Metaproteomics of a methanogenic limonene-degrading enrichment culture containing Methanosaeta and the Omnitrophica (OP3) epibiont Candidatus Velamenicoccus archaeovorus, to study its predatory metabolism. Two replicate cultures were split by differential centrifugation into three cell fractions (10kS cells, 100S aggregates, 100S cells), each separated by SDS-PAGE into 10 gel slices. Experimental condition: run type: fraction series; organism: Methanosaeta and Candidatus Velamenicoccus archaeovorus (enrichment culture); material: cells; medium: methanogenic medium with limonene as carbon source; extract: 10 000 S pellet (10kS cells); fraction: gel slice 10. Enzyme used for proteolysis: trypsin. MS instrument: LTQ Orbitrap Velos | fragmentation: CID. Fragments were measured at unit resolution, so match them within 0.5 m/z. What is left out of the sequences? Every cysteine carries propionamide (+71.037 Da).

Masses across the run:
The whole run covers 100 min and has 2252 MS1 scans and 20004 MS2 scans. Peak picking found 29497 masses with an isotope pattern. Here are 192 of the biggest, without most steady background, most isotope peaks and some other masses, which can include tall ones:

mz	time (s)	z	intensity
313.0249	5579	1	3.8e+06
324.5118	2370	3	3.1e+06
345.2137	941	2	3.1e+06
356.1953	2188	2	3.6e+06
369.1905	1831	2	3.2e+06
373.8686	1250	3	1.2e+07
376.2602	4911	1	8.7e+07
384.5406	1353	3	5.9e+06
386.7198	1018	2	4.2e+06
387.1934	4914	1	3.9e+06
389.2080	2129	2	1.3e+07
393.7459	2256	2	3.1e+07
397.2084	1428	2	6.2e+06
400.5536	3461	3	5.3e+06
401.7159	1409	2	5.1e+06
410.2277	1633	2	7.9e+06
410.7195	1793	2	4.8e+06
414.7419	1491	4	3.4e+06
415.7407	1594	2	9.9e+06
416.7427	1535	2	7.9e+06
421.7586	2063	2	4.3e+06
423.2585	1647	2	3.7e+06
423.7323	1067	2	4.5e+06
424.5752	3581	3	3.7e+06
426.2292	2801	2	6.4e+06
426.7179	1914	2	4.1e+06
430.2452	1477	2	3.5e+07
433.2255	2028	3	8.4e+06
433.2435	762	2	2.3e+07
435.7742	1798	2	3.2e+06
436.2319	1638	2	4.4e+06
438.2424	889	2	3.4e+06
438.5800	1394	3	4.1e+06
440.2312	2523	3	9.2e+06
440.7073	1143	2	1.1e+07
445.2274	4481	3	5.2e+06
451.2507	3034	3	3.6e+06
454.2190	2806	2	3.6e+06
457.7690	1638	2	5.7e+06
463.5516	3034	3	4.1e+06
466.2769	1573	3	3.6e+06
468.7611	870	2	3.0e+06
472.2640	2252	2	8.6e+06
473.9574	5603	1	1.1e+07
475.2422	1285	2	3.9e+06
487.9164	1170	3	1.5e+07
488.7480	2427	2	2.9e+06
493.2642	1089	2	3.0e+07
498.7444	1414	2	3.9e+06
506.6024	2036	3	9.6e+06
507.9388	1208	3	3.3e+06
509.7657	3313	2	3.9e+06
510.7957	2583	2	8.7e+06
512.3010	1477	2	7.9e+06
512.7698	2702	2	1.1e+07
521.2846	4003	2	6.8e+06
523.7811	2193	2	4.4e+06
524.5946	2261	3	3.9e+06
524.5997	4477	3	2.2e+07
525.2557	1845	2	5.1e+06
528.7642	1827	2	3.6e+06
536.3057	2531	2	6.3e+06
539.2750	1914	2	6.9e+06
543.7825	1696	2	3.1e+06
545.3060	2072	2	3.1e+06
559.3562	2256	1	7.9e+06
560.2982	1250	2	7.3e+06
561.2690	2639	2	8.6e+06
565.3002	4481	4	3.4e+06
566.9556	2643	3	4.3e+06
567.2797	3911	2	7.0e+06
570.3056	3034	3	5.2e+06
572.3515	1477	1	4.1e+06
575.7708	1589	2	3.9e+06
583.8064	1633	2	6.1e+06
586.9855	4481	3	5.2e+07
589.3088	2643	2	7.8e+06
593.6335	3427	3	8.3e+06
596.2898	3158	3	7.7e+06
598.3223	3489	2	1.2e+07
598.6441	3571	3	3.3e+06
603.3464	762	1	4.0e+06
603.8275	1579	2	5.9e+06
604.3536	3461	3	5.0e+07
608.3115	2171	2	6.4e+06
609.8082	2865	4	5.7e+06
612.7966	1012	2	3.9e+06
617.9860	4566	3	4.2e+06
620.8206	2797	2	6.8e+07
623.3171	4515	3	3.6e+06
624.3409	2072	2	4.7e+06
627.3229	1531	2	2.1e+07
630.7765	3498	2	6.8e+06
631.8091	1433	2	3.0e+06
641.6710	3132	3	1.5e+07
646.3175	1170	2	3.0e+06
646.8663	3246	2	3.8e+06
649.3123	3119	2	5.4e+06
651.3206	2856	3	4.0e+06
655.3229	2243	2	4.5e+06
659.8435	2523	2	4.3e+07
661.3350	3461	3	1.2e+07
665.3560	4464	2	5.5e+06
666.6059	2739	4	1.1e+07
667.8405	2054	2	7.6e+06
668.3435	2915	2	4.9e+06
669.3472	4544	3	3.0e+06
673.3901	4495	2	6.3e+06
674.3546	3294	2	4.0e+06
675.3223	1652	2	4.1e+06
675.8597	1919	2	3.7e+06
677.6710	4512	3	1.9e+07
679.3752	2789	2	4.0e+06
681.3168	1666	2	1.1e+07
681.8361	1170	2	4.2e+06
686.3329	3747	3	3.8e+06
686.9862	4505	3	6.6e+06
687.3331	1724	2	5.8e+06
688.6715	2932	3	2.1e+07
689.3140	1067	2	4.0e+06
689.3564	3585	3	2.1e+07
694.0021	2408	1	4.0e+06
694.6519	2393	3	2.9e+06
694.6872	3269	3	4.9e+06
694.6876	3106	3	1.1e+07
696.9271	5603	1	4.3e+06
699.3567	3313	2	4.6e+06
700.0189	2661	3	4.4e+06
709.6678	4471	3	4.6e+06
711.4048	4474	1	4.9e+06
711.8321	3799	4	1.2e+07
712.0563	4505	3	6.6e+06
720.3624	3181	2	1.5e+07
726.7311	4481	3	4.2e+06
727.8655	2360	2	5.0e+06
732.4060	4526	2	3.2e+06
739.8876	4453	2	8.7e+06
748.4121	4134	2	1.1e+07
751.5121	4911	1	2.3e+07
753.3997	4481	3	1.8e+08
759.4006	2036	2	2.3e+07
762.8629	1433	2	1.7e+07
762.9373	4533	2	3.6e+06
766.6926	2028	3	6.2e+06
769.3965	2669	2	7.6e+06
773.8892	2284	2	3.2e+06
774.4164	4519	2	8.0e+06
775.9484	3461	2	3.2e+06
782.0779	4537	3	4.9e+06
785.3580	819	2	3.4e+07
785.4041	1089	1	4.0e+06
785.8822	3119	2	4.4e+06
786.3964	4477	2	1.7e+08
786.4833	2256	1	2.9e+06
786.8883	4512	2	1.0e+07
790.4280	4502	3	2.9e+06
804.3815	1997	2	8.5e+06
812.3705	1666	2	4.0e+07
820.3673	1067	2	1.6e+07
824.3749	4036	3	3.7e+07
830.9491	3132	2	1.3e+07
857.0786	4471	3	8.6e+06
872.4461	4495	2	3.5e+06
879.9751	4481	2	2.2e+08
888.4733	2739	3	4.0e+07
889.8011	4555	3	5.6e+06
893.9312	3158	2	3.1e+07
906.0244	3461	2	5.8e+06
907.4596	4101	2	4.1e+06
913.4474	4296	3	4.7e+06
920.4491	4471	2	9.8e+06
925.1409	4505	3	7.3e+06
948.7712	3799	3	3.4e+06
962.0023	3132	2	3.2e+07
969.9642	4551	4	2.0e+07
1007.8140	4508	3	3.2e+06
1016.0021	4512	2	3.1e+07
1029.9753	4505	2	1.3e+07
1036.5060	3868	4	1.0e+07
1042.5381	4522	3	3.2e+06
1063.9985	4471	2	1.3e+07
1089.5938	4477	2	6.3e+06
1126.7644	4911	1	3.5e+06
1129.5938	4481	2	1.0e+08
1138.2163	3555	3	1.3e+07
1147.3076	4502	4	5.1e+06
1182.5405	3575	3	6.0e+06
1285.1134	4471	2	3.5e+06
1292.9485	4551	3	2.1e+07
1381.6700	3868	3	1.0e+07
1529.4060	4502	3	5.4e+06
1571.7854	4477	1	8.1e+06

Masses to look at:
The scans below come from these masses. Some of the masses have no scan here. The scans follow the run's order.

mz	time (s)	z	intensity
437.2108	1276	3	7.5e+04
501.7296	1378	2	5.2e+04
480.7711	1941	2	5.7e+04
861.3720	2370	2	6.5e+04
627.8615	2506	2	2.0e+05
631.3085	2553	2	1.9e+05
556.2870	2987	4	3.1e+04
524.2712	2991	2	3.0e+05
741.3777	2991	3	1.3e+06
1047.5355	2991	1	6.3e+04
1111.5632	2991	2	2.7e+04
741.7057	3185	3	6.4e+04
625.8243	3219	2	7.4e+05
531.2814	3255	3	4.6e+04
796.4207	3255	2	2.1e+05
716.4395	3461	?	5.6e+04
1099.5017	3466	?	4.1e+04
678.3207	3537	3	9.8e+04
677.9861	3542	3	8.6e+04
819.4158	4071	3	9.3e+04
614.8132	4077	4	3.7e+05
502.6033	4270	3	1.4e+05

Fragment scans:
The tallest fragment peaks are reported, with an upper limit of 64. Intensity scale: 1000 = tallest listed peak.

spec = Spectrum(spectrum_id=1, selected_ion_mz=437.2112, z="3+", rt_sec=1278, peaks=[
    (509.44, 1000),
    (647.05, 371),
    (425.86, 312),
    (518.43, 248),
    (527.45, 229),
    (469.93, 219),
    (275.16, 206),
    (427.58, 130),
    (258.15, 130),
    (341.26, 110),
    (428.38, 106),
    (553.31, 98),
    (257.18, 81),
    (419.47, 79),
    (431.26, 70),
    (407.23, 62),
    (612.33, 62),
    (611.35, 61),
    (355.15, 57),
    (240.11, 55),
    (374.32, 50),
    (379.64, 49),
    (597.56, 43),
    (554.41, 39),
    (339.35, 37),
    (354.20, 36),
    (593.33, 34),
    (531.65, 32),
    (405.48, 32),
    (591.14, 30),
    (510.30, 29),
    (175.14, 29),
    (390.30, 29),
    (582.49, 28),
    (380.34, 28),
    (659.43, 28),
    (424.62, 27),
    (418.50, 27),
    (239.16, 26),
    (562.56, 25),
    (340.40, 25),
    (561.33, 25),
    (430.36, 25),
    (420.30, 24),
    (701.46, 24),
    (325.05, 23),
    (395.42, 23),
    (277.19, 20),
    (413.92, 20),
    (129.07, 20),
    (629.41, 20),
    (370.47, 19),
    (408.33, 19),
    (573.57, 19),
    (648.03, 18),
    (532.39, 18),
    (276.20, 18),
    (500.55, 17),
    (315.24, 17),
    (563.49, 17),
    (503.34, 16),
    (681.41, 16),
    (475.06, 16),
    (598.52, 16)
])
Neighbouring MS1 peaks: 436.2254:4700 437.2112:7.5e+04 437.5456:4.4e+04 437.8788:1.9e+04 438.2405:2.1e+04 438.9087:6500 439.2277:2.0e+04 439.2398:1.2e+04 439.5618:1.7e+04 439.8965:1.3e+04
Annotation:
m/z 275.16: y2 +QK
m/z 390.30: y3 +D
m/z 553.31: y4 +Y
m/z 341.26: y5++ +K
m/z 469.93: y7++ +AW
m/z 527.45: y8++ +D
m/z 257.18: b2 +QQ
m/z 258.15: y2-NH3
m/z 239.16: b2-H2O
m/z 354.20: b3-H2O
m/z 509.44: b8-H2O++
m/z 518.43: b8++ or y8-H2O++
m/z 554.41: y4 13C
Suggested sequence: QQDAWKYDQK, 99%

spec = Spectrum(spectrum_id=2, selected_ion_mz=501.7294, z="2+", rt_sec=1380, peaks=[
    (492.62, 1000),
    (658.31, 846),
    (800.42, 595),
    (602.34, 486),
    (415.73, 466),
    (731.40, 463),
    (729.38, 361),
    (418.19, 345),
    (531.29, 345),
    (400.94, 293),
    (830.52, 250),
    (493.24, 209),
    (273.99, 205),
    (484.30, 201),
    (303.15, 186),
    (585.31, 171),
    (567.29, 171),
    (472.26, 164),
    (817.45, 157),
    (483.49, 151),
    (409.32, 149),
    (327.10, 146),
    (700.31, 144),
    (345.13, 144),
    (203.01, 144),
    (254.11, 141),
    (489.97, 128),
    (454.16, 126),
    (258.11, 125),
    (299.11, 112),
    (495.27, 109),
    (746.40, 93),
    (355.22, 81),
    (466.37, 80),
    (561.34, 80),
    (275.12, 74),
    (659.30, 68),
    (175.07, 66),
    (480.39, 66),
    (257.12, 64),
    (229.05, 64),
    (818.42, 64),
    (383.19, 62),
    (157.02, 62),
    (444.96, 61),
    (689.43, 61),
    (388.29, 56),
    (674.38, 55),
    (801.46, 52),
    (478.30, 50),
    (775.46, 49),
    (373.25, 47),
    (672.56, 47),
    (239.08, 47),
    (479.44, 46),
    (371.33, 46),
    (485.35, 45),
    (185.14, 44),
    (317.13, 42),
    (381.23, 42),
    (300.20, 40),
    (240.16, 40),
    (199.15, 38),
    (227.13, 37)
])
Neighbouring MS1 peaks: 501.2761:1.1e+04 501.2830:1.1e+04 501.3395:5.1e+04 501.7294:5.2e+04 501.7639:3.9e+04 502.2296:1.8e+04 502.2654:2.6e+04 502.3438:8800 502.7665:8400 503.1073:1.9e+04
Annotation:
m/z 381.23: y3 +SFK
m/z 495.27: y4 +N
m/z 658.31: y5 +Y
m/z 729.38: y6 +A
m/z 800.42: y7 +A
m/z 400.94: y7++
m/z 203.01: b2 +SD
m/z 273.99: b3 +A
m/z 345.13: b4 +A
m/z 478.30: y4-NH3
m/z 185.14: b2-H2O
m/z 327.10: b4-H2O
m/z 175.07: a2
m/z 317.13: a4
m/z 492.62: parent-H2O++
m/z 659.30: y5 13C
m/z 801.46: y7 13C
Suggested sequence: SDAAYNSFK, 98%

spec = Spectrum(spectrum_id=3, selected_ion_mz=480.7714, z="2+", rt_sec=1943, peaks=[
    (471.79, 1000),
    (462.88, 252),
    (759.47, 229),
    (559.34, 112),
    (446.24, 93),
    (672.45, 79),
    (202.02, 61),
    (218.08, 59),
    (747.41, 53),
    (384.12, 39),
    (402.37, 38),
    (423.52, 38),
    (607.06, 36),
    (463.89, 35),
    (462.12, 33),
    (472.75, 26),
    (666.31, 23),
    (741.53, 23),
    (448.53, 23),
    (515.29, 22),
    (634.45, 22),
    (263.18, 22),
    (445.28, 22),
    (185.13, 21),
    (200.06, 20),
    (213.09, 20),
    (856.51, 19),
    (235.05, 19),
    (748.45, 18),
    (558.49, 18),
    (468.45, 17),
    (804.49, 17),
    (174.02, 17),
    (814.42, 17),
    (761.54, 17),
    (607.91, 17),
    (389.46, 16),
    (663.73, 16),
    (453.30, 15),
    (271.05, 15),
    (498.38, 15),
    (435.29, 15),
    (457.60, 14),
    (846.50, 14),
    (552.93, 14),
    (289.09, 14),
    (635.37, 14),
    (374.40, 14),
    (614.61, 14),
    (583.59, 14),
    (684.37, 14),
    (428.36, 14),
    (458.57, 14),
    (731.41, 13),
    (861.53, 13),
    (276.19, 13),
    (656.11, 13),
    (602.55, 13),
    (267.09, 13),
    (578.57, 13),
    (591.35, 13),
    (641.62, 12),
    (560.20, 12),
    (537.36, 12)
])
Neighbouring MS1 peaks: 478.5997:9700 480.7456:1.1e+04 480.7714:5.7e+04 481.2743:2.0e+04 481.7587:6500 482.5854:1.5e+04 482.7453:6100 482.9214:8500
Annotation:
m/z 446.24: y4
m/z 559.34: y5 +I
m/z 672.45: y6 +L
m/z 759.47: y7 +S
m/z 202.02: b2 +NS
m/z 515.29: b5 +SLI
m/z 741.53: y7-H2O
m/z 185.13: b2-NH3
m/z 384.12: b4-H2O
m/z 471.79: parent-H2O++
m/z 560.20: y5 13C
Suggested sequence: NSSLIGLEK, 99%

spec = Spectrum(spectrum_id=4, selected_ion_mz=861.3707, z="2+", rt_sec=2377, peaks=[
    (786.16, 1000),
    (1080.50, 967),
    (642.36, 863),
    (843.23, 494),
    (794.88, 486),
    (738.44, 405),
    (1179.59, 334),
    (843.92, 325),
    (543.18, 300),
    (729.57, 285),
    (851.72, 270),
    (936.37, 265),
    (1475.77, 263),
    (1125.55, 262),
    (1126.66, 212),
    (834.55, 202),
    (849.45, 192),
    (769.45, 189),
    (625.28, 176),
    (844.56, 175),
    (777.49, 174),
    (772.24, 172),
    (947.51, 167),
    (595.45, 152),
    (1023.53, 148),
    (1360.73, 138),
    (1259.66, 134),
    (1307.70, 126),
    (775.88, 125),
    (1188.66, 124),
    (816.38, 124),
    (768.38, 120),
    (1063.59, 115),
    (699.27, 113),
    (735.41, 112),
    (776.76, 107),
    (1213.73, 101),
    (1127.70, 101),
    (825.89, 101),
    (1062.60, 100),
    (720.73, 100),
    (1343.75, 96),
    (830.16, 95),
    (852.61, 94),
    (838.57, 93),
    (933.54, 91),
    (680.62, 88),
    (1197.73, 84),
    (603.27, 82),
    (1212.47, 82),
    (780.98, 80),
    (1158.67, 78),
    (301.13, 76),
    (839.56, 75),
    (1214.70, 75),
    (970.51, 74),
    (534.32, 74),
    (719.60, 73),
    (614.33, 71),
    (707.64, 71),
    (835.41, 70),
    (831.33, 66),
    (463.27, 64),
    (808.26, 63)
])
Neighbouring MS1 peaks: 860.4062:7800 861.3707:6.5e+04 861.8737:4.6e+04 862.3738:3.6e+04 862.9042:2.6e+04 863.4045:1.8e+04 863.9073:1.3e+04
Annotation:
m/z 463.27: y4
m/z 534.32: y5 +A
m/z 735.41: y7 +SN
m/z 849.45: y8 +N
m/z 936.37: y9 +S
m/z 1023.53: y10 +S
m/z 1080.50: y11 +G
m/z 1179.59: y12 +V
m/z 1307.70: y13 +Q
m/z 301.13: b2 +NW
m/z 543.18: b4 +NQ
m/z 642.36: b5 +V
m/z 699.27: b6 +G
m/z 786.16: b7 +S
m/z 1188.66: b11
m/z 1259.66: b12 +A
m/z 1360.73: b13 +T
m/z 1475.77: b14 +D
m/z 625.28: b5-NH3
m/z 768.38: b7-H2O
m/z 769.45: b7-NH3
m/z 970.51: b9-NH3
m/z 1343.75: b13-NH3
m/z 614.33: a5
Suggested sequence: NWNQVGSSNSNATDID, 99%

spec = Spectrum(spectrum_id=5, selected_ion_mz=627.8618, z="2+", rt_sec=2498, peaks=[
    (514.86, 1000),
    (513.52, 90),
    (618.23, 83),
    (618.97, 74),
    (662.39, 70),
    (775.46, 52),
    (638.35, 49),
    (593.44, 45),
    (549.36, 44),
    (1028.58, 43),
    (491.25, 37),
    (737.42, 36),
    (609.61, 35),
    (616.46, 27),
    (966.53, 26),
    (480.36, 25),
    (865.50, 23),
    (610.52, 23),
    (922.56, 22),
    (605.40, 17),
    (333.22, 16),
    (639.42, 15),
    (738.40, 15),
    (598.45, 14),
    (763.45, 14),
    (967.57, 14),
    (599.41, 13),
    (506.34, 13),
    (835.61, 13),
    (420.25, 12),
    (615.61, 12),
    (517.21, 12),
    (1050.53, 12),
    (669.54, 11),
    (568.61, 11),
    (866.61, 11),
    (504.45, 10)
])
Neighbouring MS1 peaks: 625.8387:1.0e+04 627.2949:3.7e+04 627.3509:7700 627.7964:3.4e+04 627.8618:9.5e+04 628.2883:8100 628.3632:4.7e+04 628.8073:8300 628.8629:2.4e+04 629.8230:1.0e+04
Annotation:
m/z 333.22: y3 +SAR
m/z 420.25: y4 +S
m/z 491.25: y5 +A
m/z 662.39: y7 +GN
m/z 775.46: y8 +L
m/z 1028.58: y11 +PGV
m/z 514.86: y11++
m/z 480.36: b5
m/z 593.44: b6 +L
m/z 922.56: b10
m/z 618.97: parent-H2O++
Suggested sequence: LLPGVLGNASSAR, 99%

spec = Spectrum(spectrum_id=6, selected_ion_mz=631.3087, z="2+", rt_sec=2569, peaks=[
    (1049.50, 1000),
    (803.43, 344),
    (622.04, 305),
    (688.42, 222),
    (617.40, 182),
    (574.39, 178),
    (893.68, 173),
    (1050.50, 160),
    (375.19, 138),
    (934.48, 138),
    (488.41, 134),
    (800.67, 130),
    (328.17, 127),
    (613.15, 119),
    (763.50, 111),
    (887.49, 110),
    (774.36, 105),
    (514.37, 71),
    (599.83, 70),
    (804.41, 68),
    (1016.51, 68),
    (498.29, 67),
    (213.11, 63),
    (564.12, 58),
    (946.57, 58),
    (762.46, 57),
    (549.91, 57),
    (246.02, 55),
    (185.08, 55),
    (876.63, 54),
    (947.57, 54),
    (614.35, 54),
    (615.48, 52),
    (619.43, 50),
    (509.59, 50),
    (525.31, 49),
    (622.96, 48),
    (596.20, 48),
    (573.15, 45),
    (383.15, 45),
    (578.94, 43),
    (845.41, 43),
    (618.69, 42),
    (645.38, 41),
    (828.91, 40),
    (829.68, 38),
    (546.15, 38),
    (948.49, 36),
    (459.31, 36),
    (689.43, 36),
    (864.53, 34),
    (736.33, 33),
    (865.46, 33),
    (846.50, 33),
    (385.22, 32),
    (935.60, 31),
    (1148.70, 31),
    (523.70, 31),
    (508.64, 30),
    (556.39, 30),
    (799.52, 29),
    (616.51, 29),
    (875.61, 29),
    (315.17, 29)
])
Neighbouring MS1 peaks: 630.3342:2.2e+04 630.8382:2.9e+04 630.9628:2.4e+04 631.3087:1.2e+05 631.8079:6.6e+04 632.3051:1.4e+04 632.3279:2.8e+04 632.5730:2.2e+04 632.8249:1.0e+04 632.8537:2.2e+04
Annotation:
m/z 375.19: y3 +EAR
m/z 488.41: y4 +I
m/z 617.40: y5 +E
m/z 688.42: y6 +A
m/z 803.43: y7 +D
m/z 934.48: y8 +M
m/z 1049.50: y9 +D
m/z 525.31: y9++
m/z 1148.70: y10 +V
m/z 213.11: b2 +LV
m/z 328.17: b3 +D
m/z 459.31: b4 +M
m/z 574.39: b5 +D
m/z 645.38: b6 +A
m/z 774.36: b7 +E
m/z 887.49: b8 +I
m/z 1016.51: b9 +E
m/z 556.39: b5-H2O
m/z 622.04: parent-H2O++
m/z 689.43: y6 13C
m/z 804.41: y7 13C
m/z 935.60: y8 13C
m/z 1050.50: y9 13C
Suggested sequence: LVDMDAEIEAR, 99%

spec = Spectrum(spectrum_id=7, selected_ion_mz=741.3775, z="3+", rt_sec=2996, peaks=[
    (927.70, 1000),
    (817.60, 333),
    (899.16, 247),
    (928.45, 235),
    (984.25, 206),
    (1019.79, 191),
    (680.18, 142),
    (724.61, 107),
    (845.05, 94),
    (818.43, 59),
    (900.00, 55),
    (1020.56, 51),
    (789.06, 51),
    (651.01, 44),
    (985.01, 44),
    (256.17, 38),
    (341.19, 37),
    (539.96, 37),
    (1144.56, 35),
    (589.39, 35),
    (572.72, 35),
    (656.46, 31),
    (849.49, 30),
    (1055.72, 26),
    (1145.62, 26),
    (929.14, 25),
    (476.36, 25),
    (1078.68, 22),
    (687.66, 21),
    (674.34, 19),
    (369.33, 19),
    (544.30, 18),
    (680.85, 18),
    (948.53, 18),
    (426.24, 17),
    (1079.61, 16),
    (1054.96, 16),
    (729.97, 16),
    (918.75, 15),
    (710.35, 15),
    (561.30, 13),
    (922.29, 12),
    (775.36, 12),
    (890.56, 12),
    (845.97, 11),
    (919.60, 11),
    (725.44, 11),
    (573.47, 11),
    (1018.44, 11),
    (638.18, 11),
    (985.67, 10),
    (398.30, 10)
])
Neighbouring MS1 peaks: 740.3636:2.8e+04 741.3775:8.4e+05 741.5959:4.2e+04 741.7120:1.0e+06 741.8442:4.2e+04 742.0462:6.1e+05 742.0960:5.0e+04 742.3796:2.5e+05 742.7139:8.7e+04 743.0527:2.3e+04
Annotation:
m/z 849.49: y8
m/z 1144.56: y11 +PVV
m/z 572.72: y11++
m/z 651.01: y12++ +R
m/z 724.61: y13++ +F
m/z 789.06: y14++ +E
m/z 817.60: y15++ +G
m/z 899.16: y16++ +Y
m/z 927.70: y17++ +G
m/z 984.25: y18++ +I
m/z 656.46: y18+++
m/z 1019.79: y19++ +A
m/z 680.18: y19+++
m/z 256.17: b3 +LAA
m/z 589.39: b6 +IGY
m/z 1078.68: b10
m/z 539.96: b10++
m/z 687.66: b13++ +PVV
m/z 341.19: a4
m/z 1079.61: b10 13C
m/z 1145.62: y11 13C
Suggested sequence: LAAIGYGEFRPVVSNDTAEGR, 99%

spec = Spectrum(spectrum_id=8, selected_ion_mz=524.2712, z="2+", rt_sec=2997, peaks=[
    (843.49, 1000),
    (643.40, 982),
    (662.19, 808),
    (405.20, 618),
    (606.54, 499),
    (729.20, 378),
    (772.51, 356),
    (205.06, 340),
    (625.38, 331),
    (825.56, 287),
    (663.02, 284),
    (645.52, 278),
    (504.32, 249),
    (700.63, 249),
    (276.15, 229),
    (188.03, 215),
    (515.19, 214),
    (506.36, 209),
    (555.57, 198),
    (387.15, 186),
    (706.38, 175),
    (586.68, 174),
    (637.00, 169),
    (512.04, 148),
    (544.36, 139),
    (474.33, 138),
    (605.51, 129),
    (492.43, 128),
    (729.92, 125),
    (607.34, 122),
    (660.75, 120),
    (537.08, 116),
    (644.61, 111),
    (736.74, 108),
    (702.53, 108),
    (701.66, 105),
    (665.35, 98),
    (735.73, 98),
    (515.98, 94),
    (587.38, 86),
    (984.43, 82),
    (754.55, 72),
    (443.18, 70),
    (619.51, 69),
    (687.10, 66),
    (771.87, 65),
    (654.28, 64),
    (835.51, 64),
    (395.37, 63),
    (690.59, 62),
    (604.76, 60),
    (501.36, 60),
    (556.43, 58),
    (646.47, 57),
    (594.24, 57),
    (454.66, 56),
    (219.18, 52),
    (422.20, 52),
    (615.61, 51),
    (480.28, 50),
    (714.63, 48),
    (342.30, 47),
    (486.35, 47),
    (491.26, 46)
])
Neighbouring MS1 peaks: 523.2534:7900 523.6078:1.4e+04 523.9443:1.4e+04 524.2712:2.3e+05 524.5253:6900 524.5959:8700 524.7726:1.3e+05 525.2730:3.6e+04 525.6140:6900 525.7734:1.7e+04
Annotation:
m/z 205.06: y1 +W
m/z 276.15: y2 +A
m/z 405.20: y3 +E
m/z 504.32: y4 +V
m/z 706.38: y6 +TT
m/z 835.51: y7 +E
m/z 342.30: b3 +IVE
m/z 443.18: b4 +T
m/z 544.36: b5 +T
m/z 643.40: b6 +V
m/z 772.51: b7 +E
m/z 843.49: b8 +A
m/z 486.35: y4-H2O
m/z 625.38: b6-H2O
m/z 754.55: b7-H2O
m/z 825.56: b8-H2O
m/z 515.19: parent-H2O++
Suggested sequence: IVETTVEAW, 99%

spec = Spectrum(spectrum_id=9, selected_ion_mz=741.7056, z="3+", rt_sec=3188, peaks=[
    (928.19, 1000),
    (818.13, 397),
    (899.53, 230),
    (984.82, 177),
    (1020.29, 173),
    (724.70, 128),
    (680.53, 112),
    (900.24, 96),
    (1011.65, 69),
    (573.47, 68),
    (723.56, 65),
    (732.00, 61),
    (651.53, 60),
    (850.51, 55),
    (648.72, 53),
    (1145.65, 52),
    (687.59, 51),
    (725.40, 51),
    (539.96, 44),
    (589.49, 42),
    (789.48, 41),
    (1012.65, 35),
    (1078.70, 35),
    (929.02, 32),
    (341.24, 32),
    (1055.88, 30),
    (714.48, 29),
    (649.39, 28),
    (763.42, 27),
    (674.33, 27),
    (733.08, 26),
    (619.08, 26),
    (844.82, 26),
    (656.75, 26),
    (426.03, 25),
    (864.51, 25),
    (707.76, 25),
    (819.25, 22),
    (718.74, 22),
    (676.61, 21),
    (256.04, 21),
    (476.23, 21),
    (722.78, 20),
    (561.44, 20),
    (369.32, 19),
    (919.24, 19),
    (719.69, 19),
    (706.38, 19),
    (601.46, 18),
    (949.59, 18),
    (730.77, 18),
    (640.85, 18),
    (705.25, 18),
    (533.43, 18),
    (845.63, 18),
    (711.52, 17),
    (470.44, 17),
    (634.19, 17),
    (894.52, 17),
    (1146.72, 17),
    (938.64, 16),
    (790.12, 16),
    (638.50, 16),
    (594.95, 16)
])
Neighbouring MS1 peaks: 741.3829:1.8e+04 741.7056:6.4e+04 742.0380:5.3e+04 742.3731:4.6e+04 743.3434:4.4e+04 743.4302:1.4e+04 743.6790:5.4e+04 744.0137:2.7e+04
Relative to scan 7, the neutral mass is about 0.98 Da heavier. The peaks in common include scan 7's b6, b10, b13++, y13++, y14++, y16++, y17++ and y19+++.
Annotation:
m/z 763.42: y7
m/z 850.51: y8 +S
m/z 1145.65: y11 +PVV
m/z 573.47: y11++
m/z 651.53: y12++ +R
m/z 724.70: y13++ +F
m/z 789.48: y14++ +E
m/z 818.13: y15++ +G
m/z 899.53: y16++ +Y
m/z 928.19: y17++ +G
m/z 984.82: y18++ +I
m/z 1020.29: y19++ +A
m/z 680.53: y19+++
m/z 1055.88: y20++ +A
m/z 589.49: b6
m/z 1078.70: b10
m/z 687.59: b13++ +PVV
m/z 1146.72: y11 13C
Suggested sequence: LAAIGYGEFRPVVSN[Deamidated]DTAEGR, 90%

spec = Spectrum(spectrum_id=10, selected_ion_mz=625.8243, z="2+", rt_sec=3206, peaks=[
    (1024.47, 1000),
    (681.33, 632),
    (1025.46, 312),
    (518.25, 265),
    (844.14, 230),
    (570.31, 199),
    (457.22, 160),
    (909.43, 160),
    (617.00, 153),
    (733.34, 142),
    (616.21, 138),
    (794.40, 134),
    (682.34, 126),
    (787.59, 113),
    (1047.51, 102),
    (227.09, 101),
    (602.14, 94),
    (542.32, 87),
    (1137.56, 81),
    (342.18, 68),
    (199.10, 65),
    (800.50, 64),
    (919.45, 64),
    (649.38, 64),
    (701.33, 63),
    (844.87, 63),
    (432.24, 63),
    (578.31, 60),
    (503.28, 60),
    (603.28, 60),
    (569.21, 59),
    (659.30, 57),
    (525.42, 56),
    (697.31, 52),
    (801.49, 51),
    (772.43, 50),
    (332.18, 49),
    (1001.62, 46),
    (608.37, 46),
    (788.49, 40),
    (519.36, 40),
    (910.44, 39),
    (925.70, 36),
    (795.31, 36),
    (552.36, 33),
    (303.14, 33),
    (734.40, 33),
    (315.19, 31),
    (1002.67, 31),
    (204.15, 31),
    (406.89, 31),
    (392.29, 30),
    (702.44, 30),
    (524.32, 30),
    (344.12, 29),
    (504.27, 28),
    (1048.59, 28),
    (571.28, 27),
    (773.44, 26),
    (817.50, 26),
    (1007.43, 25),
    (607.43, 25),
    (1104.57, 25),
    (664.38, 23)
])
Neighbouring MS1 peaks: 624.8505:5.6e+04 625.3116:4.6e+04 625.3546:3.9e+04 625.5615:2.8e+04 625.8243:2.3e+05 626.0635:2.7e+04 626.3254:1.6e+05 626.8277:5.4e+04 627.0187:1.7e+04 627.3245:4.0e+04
Annotation:
m/z 204.15: y2 +GK
m/z 332.18: y3 +Q
m/z 518.25: y4 +W
m/z 681.33: y5 +Y
m/z 794.40: y6 +I
m/z 909.43: y7 +D
m/z 1024.47: y8 +D
m/z 1137.56: y9 +L
m/z 227.09: b2 +IL
m/z 342.18: b3 +D
m/z 457.22: b4 +D
m/z 570.31: b5 +I
m/z 733.34: b6 +Y
m/z 919.45: b7 +W
m/z 1047.51: b8 +Q
m/z 1104.57: b9 +G
m/z 315.19: y3-NH3
m/z 664.38: y5-NH3
m/z 1007.43: y8-NH3
m/z 552.36: b5-H2O
m/z 199.10: a2
m/z 542.32: a5
m/z 617.00: parent-H2O++
m/z 519.36: y4 13C
m/z 571.28: b5 13C
m/z 682.34: y5 13C
m/z 734.40: b6 13C
m/z 795.31: y6 13C
m/z 910.44: y7 13C
m/z 1025.46: y8 13C
m/z 1048.59: b8 13C
Suggested sequence: ILDDIYWQGK, 99%

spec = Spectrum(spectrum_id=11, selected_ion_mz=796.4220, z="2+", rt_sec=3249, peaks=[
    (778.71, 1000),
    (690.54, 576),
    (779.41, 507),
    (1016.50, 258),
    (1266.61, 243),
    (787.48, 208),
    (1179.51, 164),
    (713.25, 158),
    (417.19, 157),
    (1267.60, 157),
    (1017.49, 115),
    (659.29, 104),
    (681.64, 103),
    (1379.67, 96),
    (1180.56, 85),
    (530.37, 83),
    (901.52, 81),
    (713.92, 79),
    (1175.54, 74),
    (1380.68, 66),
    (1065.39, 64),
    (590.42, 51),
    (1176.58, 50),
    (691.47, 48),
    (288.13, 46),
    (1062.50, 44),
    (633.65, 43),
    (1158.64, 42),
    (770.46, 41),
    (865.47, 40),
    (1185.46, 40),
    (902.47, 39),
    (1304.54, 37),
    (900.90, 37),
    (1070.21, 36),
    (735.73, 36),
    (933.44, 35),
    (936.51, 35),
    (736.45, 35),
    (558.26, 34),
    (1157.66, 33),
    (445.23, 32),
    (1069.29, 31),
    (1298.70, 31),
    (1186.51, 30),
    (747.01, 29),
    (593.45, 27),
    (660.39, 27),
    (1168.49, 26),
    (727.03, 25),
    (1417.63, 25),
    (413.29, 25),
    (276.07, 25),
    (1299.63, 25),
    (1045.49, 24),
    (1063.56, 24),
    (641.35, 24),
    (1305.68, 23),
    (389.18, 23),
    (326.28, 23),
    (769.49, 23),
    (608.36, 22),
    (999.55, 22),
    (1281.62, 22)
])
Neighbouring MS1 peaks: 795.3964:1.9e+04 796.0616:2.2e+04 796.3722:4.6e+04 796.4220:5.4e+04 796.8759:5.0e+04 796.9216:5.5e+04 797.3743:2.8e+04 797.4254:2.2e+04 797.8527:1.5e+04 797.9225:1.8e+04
Annotation:
m/z 288.13: y2 +LR
m/z 417.19: y3 +E
m/z 530.37: y4 +I
m/z 659.29: y5 +E
m/z 901.52: y7 +NQ
m/z 1016.50: y8 +D
m/z 1179.51: y9 +Y
m/z 590.42: y9++
m/z 1266.61: y10 +S
m/z 1379.67: y11 +L
m/z 690.54: y11++
m/z 747.01: y12++ +I
m/z 326.28: b3 +VIL
m/z 413.29: b4 +S
m/z 933.44: b8
m/z 1062.50: b9 +E
m/z 1175.54: b10 +I
m/z 1304.54: b11 +E
m/z 1417.63: b12 +L
m/z 641.35: y5-H2O
m/z 769.49: y6-H2O
m/z 770.46: y6-NH3
m/z 999.55: y8-NH3
m/z 558.26: b5-H2O
m/z 1045.49: b9-NH3
m/z 1157.66: b10-H2O
m/z 1158.64: b10-NH3
m/z 660.39: y5 13C
m/z 902.47: y7 13C
m/z 1017.49: y8 13C
m/z 1063.56: b9 13C
m/z 1176.58: b10 13C
m/z 1180.56: y9 13C
m/z 1267.60: y10 13C
m/z 1305.68: b11 13C
m/z 1380.68: y11 13C
Suggested sequence: VILSYDNQEIELR, 99%

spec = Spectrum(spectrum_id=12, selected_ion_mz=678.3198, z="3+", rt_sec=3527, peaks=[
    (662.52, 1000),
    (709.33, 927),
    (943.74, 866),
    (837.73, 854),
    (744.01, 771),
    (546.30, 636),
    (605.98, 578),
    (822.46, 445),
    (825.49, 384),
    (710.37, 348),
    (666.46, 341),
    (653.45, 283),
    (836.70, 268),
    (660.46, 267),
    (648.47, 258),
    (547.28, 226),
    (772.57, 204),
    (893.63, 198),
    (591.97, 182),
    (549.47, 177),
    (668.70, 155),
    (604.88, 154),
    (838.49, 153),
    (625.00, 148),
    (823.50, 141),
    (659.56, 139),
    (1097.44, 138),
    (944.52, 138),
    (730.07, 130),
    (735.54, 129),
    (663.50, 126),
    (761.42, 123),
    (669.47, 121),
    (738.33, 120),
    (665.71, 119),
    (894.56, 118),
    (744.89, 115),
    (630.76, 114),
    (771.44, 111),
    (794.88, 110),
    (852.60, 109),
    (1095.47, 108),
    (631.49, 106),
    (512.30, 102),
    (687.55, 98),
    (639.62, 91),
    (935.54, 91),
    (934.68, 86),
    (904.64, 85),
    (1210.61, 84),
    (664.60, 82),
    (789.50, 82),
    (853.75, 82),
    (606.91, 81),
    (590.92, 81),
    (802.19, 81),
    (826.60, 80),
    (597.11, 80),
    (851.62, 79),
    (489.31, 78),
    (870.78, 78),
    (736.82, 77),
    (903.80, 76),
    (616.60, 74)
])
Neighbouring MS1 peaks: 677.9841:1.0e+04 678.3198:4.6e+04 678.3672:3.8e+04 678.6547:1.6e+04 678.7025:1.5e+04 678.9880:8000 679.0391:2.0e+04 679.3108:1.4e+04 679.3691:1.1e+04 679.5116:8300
Annotation:
m/z 489.31: y4
m/z 546.30: y5 +G
m/z 709.33: y6 +Y
m/z 822.46: y7 +L
m/z 935.54: y8 +I
m/z 1097.44: b9
m/z 549.47: b9++
m/z 1210.61: b10 +I
m/z 605.98: b10++
m/z 662.52: b11++ +L
m/z 744.01: b12++ +Y
m/z 772.57: b13++ +G
m/z 836.70: b14++ +Q
m/z 943.74: b16++ +DV
m/z 547.28: y5 13C
m/z 710.37: y6 13C
m/z 823.50: y7 13C
Suggested sequence: YHNDAFYADILYGQDVK selected as M+1, 99%

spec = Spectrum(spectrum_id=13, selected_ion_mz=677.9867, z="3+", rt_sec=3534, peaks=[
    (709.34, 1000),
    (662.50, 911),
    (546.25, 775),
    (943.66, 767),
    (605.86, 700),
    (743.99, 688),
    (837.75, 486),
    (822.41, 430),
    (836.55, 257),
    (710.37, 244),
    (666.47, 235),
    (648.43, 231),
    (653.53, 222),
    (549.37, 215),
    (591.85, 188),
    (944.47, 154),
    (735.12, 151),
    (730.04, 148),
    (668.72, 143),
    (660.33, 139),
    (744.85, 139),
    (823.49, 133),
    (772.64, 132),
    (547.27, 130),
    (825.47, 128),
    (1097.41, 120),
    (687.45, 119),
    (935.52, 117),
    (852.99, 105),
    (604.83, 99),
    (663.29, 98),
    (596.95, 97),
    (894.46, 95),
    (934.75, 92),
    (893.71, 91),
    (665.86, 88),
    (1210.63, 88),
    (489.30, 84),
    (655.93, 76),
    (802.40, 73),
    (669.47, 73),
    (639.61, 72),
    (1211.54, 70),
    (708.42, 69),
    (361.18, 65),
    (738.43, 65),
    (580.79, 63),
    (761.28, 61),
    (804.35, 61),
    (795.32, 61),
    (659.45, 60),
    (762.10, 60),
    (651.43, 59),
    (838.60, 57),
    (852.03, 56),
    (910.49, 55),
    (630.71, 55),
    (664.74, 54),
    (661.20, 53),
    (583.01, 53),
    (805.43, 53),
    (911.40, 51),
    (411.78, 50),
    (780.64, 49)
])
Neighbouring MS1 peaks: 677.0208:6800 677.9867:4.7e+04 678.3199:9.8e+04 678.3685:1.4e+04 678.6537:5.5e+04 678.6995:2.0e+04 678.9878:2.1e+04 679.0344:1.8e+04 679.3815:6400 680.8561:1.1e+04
Annotation:
m/z 361.18: y3 +DVK
m/z 489.30: y4 +Q
m/z 546.25: y5 +G
m/z 709.34: y6 +Y
m/z 822.41: y7 +L
m/z 411.78: y7++
m/z 935.52: y8 +I
m/z 1097.41: b9
m/z 549.37: b9++
m/z 1210.63: b10 +I
m/z 605.86: b10++
m/z 662.50: b11++ +L
m/z 743.99: b12++ +Y
m/z 772.64: b13++ +G
m/z 836.55: b14++ +Q
m/z 893.71: b15++ +D
m/z 943.66: b16++ +V
m/z 804.35: y7-H2O
m/z 596.95: b10-H2O++
m/z 653.53: b11-H2O++
m/z 547.27: y5 13C
m/z 710.37: y6 13C
m/z 823.49: y7 13C
m/z 1211.54: b10 13C
Suggested sequence: YHNDAFYADILYGQDVK, 99%

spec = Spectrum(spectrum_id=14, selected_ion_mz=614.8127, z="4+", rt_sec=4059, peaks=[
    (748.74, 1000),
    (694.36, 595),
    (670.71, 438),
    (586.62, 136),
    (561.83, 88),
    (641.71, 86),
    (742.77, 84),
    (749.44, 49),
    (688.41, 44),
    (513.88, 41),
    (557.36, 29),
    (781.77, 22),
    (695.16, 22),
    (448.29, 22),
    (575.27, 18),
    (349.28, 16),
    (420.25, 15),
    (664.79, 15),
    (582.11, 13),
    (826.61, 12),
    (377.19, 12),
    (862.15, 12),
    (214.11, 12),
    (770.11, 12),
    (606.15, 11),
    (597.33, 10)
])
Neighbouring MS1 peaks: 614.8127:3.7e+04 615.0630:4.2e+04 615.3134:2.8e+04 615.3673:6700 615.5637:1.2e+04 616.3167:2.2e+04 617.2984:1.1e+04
Annotation:
m/z 513.88: y15+++
m/z 641.71: y19+++
m/z 670.71: y20+++ +S
m/z 694.36: y21+++ +A
m/z 748.74: y22+++ +Y
m/z 781.77: y23+++ +V
m/z 448.29: b5
m/z 742.77: y22-H2O+++ or y22-NH3+++
Suggested sequence: GGVYASAQALADHAVQAAHGLSSFK, 90%

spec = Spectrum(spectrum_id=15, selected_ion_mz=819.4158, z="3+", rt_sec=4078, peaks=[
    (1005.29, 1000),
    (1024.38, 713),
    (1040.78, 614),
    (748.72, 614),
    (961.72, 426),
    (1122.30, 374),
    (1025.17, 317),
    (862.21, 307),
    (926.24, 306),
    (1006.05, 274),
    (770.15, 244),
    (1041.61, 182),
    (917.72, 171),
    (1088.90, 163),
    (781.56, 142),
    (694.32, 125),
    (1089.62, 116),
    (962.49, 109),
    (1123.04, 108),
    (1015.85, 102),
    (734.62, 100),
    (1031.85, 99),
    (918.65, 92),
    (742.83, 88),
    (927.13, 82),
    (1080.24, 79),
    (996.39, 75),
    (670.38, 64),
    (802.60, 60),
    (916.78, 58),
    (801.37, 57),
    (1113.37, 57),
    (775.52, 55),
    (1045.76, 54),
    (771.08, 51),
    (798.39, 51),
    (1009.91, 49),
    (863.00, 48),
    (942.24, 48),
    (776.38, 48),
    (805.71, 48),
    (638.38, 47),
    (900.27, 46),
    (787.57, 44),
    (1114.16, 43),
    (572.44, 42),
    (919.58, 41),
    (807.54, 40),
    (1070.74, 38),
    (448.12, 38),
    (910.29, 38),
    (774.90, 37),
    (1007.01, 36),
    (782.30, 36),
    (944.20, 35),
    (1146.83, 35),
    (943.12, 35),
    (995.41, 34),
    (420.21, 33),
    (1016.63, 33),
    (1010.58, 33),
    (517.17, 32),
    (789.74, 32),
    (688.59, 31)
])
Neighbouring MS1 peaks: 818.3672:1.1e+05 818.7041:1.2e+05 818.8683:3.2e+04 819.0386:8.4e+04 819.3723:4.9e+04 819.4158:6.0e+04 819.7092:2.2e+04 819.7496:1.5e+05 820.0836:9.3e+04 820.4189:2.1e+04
Same neutral mass as scan 14, in a different charge state and at about the same time. Recurring here: scan 14's y21+++, y22+++ and y23+++.
Annotation:
m/z 775.52: y7
m/z 917.72: y9 +AA
m/z 1045.76: y10 +Q
m/z 770.15: y15++
m/z 862.21: y17++ +AL
m/z 926.24: y18++ +Q
m/z 961.72: y19++ +A
m/z 1005.29: y20++ +S
m/z 1040.78: y21++ +A
m/z 694.32: y21+++
m/z 1122.30: y22++ +Y
m/z 748.72: y22+++
m/z 781.56: y23+++ +V
m/z 805.71: b9
m/z 910.29: b19++
m/z 995.41: b21++ +GL
m/z 1031.85: y21-H2O++
m/z 787.57: b9-H2O
m/z 734.62: b8 or y14++
Suggested sequence: GGVYASAQALADHAVQAAHGLSSFK, 99%

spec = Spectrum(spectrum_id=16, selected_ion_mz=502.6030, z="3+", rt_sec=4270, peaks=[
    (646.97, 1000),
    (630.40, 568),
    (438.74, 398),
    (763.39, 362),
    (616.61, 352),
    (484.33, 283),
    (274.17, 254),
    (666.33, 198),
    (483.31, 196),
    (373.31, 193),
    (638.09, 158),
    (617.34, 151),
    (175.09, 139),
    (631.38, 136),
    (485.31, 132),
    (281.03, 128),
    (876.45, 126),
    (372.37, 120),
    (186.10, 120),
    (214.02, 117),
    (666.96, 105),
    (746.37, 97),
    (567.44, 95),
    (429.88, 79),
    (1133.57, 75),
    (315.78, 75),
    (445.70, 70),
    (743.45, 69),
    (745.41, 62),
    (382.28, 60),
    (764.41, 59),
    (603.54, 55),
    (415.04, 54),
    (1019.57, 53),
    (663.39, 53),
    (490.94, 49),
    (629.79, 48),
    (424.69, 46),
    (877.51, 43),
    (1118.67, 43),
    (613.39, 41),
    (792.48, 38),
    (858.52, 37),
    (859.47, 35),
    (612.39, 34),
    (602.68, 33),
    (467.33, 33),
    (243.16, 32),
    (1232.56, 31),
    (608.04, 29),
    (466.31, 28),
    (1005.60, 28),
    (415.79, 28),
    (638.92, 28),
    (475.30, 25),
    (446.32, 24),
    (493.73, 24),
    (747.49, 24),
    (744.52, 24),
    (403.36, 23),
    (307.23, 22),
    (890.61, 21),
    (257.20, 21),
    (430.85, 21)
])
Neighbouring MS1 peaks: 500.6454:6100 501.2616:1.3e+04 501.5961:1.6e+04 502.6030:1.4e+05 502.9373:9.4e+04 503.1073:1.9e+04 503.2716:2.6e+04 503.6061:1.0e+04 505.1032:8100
Annotation:
m/z 175.09: y1 +R
m/z 274.17: y2 +V
m/z 373.31: y3 +V
m/z 630.40: y5 +EQ
m/z 315.78: y5++
m/z 743.45: y6 +L
m/z 372.37: y6++
m/z 890.61: y7 +F
m/z 445.70: y7++
m/z 1118.67: y9 +LD
m/z 603.54: y10++ +S
m/z 646.97: y11++ +S
m/z 214.02: b2 +NV
m/z 763.39: b7
m/z 382.28: b7++
m/z 876.45: b8 +L
m/z 438.74: b8++
m/z 1133.57: b10 +EQ
m/z 567.44: b10++
m/z 1232.56: b11 +V
m/z 616.61: b11++
m/z 666.33: b12++ +V
m/z 257.20: y2-NH3
m/z 612.39: y5-H2O
m/z 613.39: y5-NH3
m/z 638.09: y11-H2O++
m/z 745.41: b7-H2O
m/z 746.37: b7-NH3
m/z 858.52: b8-H2O
m/z 429.88: b8-H2O++
m/z 186.10: a2
m/z 483.31: b5-H2O or y4-H2O
m/z 484.33: y4-NH3 or b5-NH3
m/z 631.38: y5 13C
m/z 744.52: y6 13C
m/z 747.49: b7-NH3 13C
m/z 764.41: b7 13C
m/z 877.51: b8 13C
Suggested sequence: NVSSLDFLEQVVR, 99%

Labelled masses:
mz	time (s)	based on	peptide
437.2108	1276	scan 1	QQDAWKYDQK
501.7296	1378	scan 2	SDAAYNSFK
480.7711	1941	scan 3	NSSLIGLEK
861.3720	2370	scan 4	NWNQVGSSNSNATDID
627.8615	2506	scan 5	LLPGVLGNASSAR
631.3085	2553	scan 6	LVDMDAEIEAR
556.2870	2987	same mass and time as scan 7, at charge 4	LAAIGYGEFRPVVSNDTAEGR
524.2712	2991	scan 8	IVETTVEAW
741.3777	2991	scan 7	LAAIGYGEFRPVVSNDTAEGR
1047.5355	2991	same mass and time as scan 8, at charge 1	IVETTVEAW
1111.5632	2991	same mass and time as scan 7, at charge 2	LAAIGYGEFRPVVSNDTAEGR
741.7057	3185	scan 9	LAAIGYGEFRPVVSN[Deamidated]DTAEGR
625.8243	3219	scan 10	ILDDIYWQGK
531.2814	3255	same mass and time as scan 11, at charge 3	VILSYDNQEIELR
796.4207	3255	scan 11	VILSYDNQEIELR
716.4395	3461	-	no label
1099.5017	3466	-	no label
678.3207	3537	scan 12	YHNDAFYADILYGQDVK selected as M+1
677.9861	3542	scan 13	YHNDAFYADILYGQDVK
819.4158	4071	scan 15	GGVYASAQALADHAVQAAHGLSSFK
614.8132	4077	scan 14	GGVYASAQALADHAVQAAHGLSSFK
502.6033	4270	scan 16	NVSSLDFLEQVVR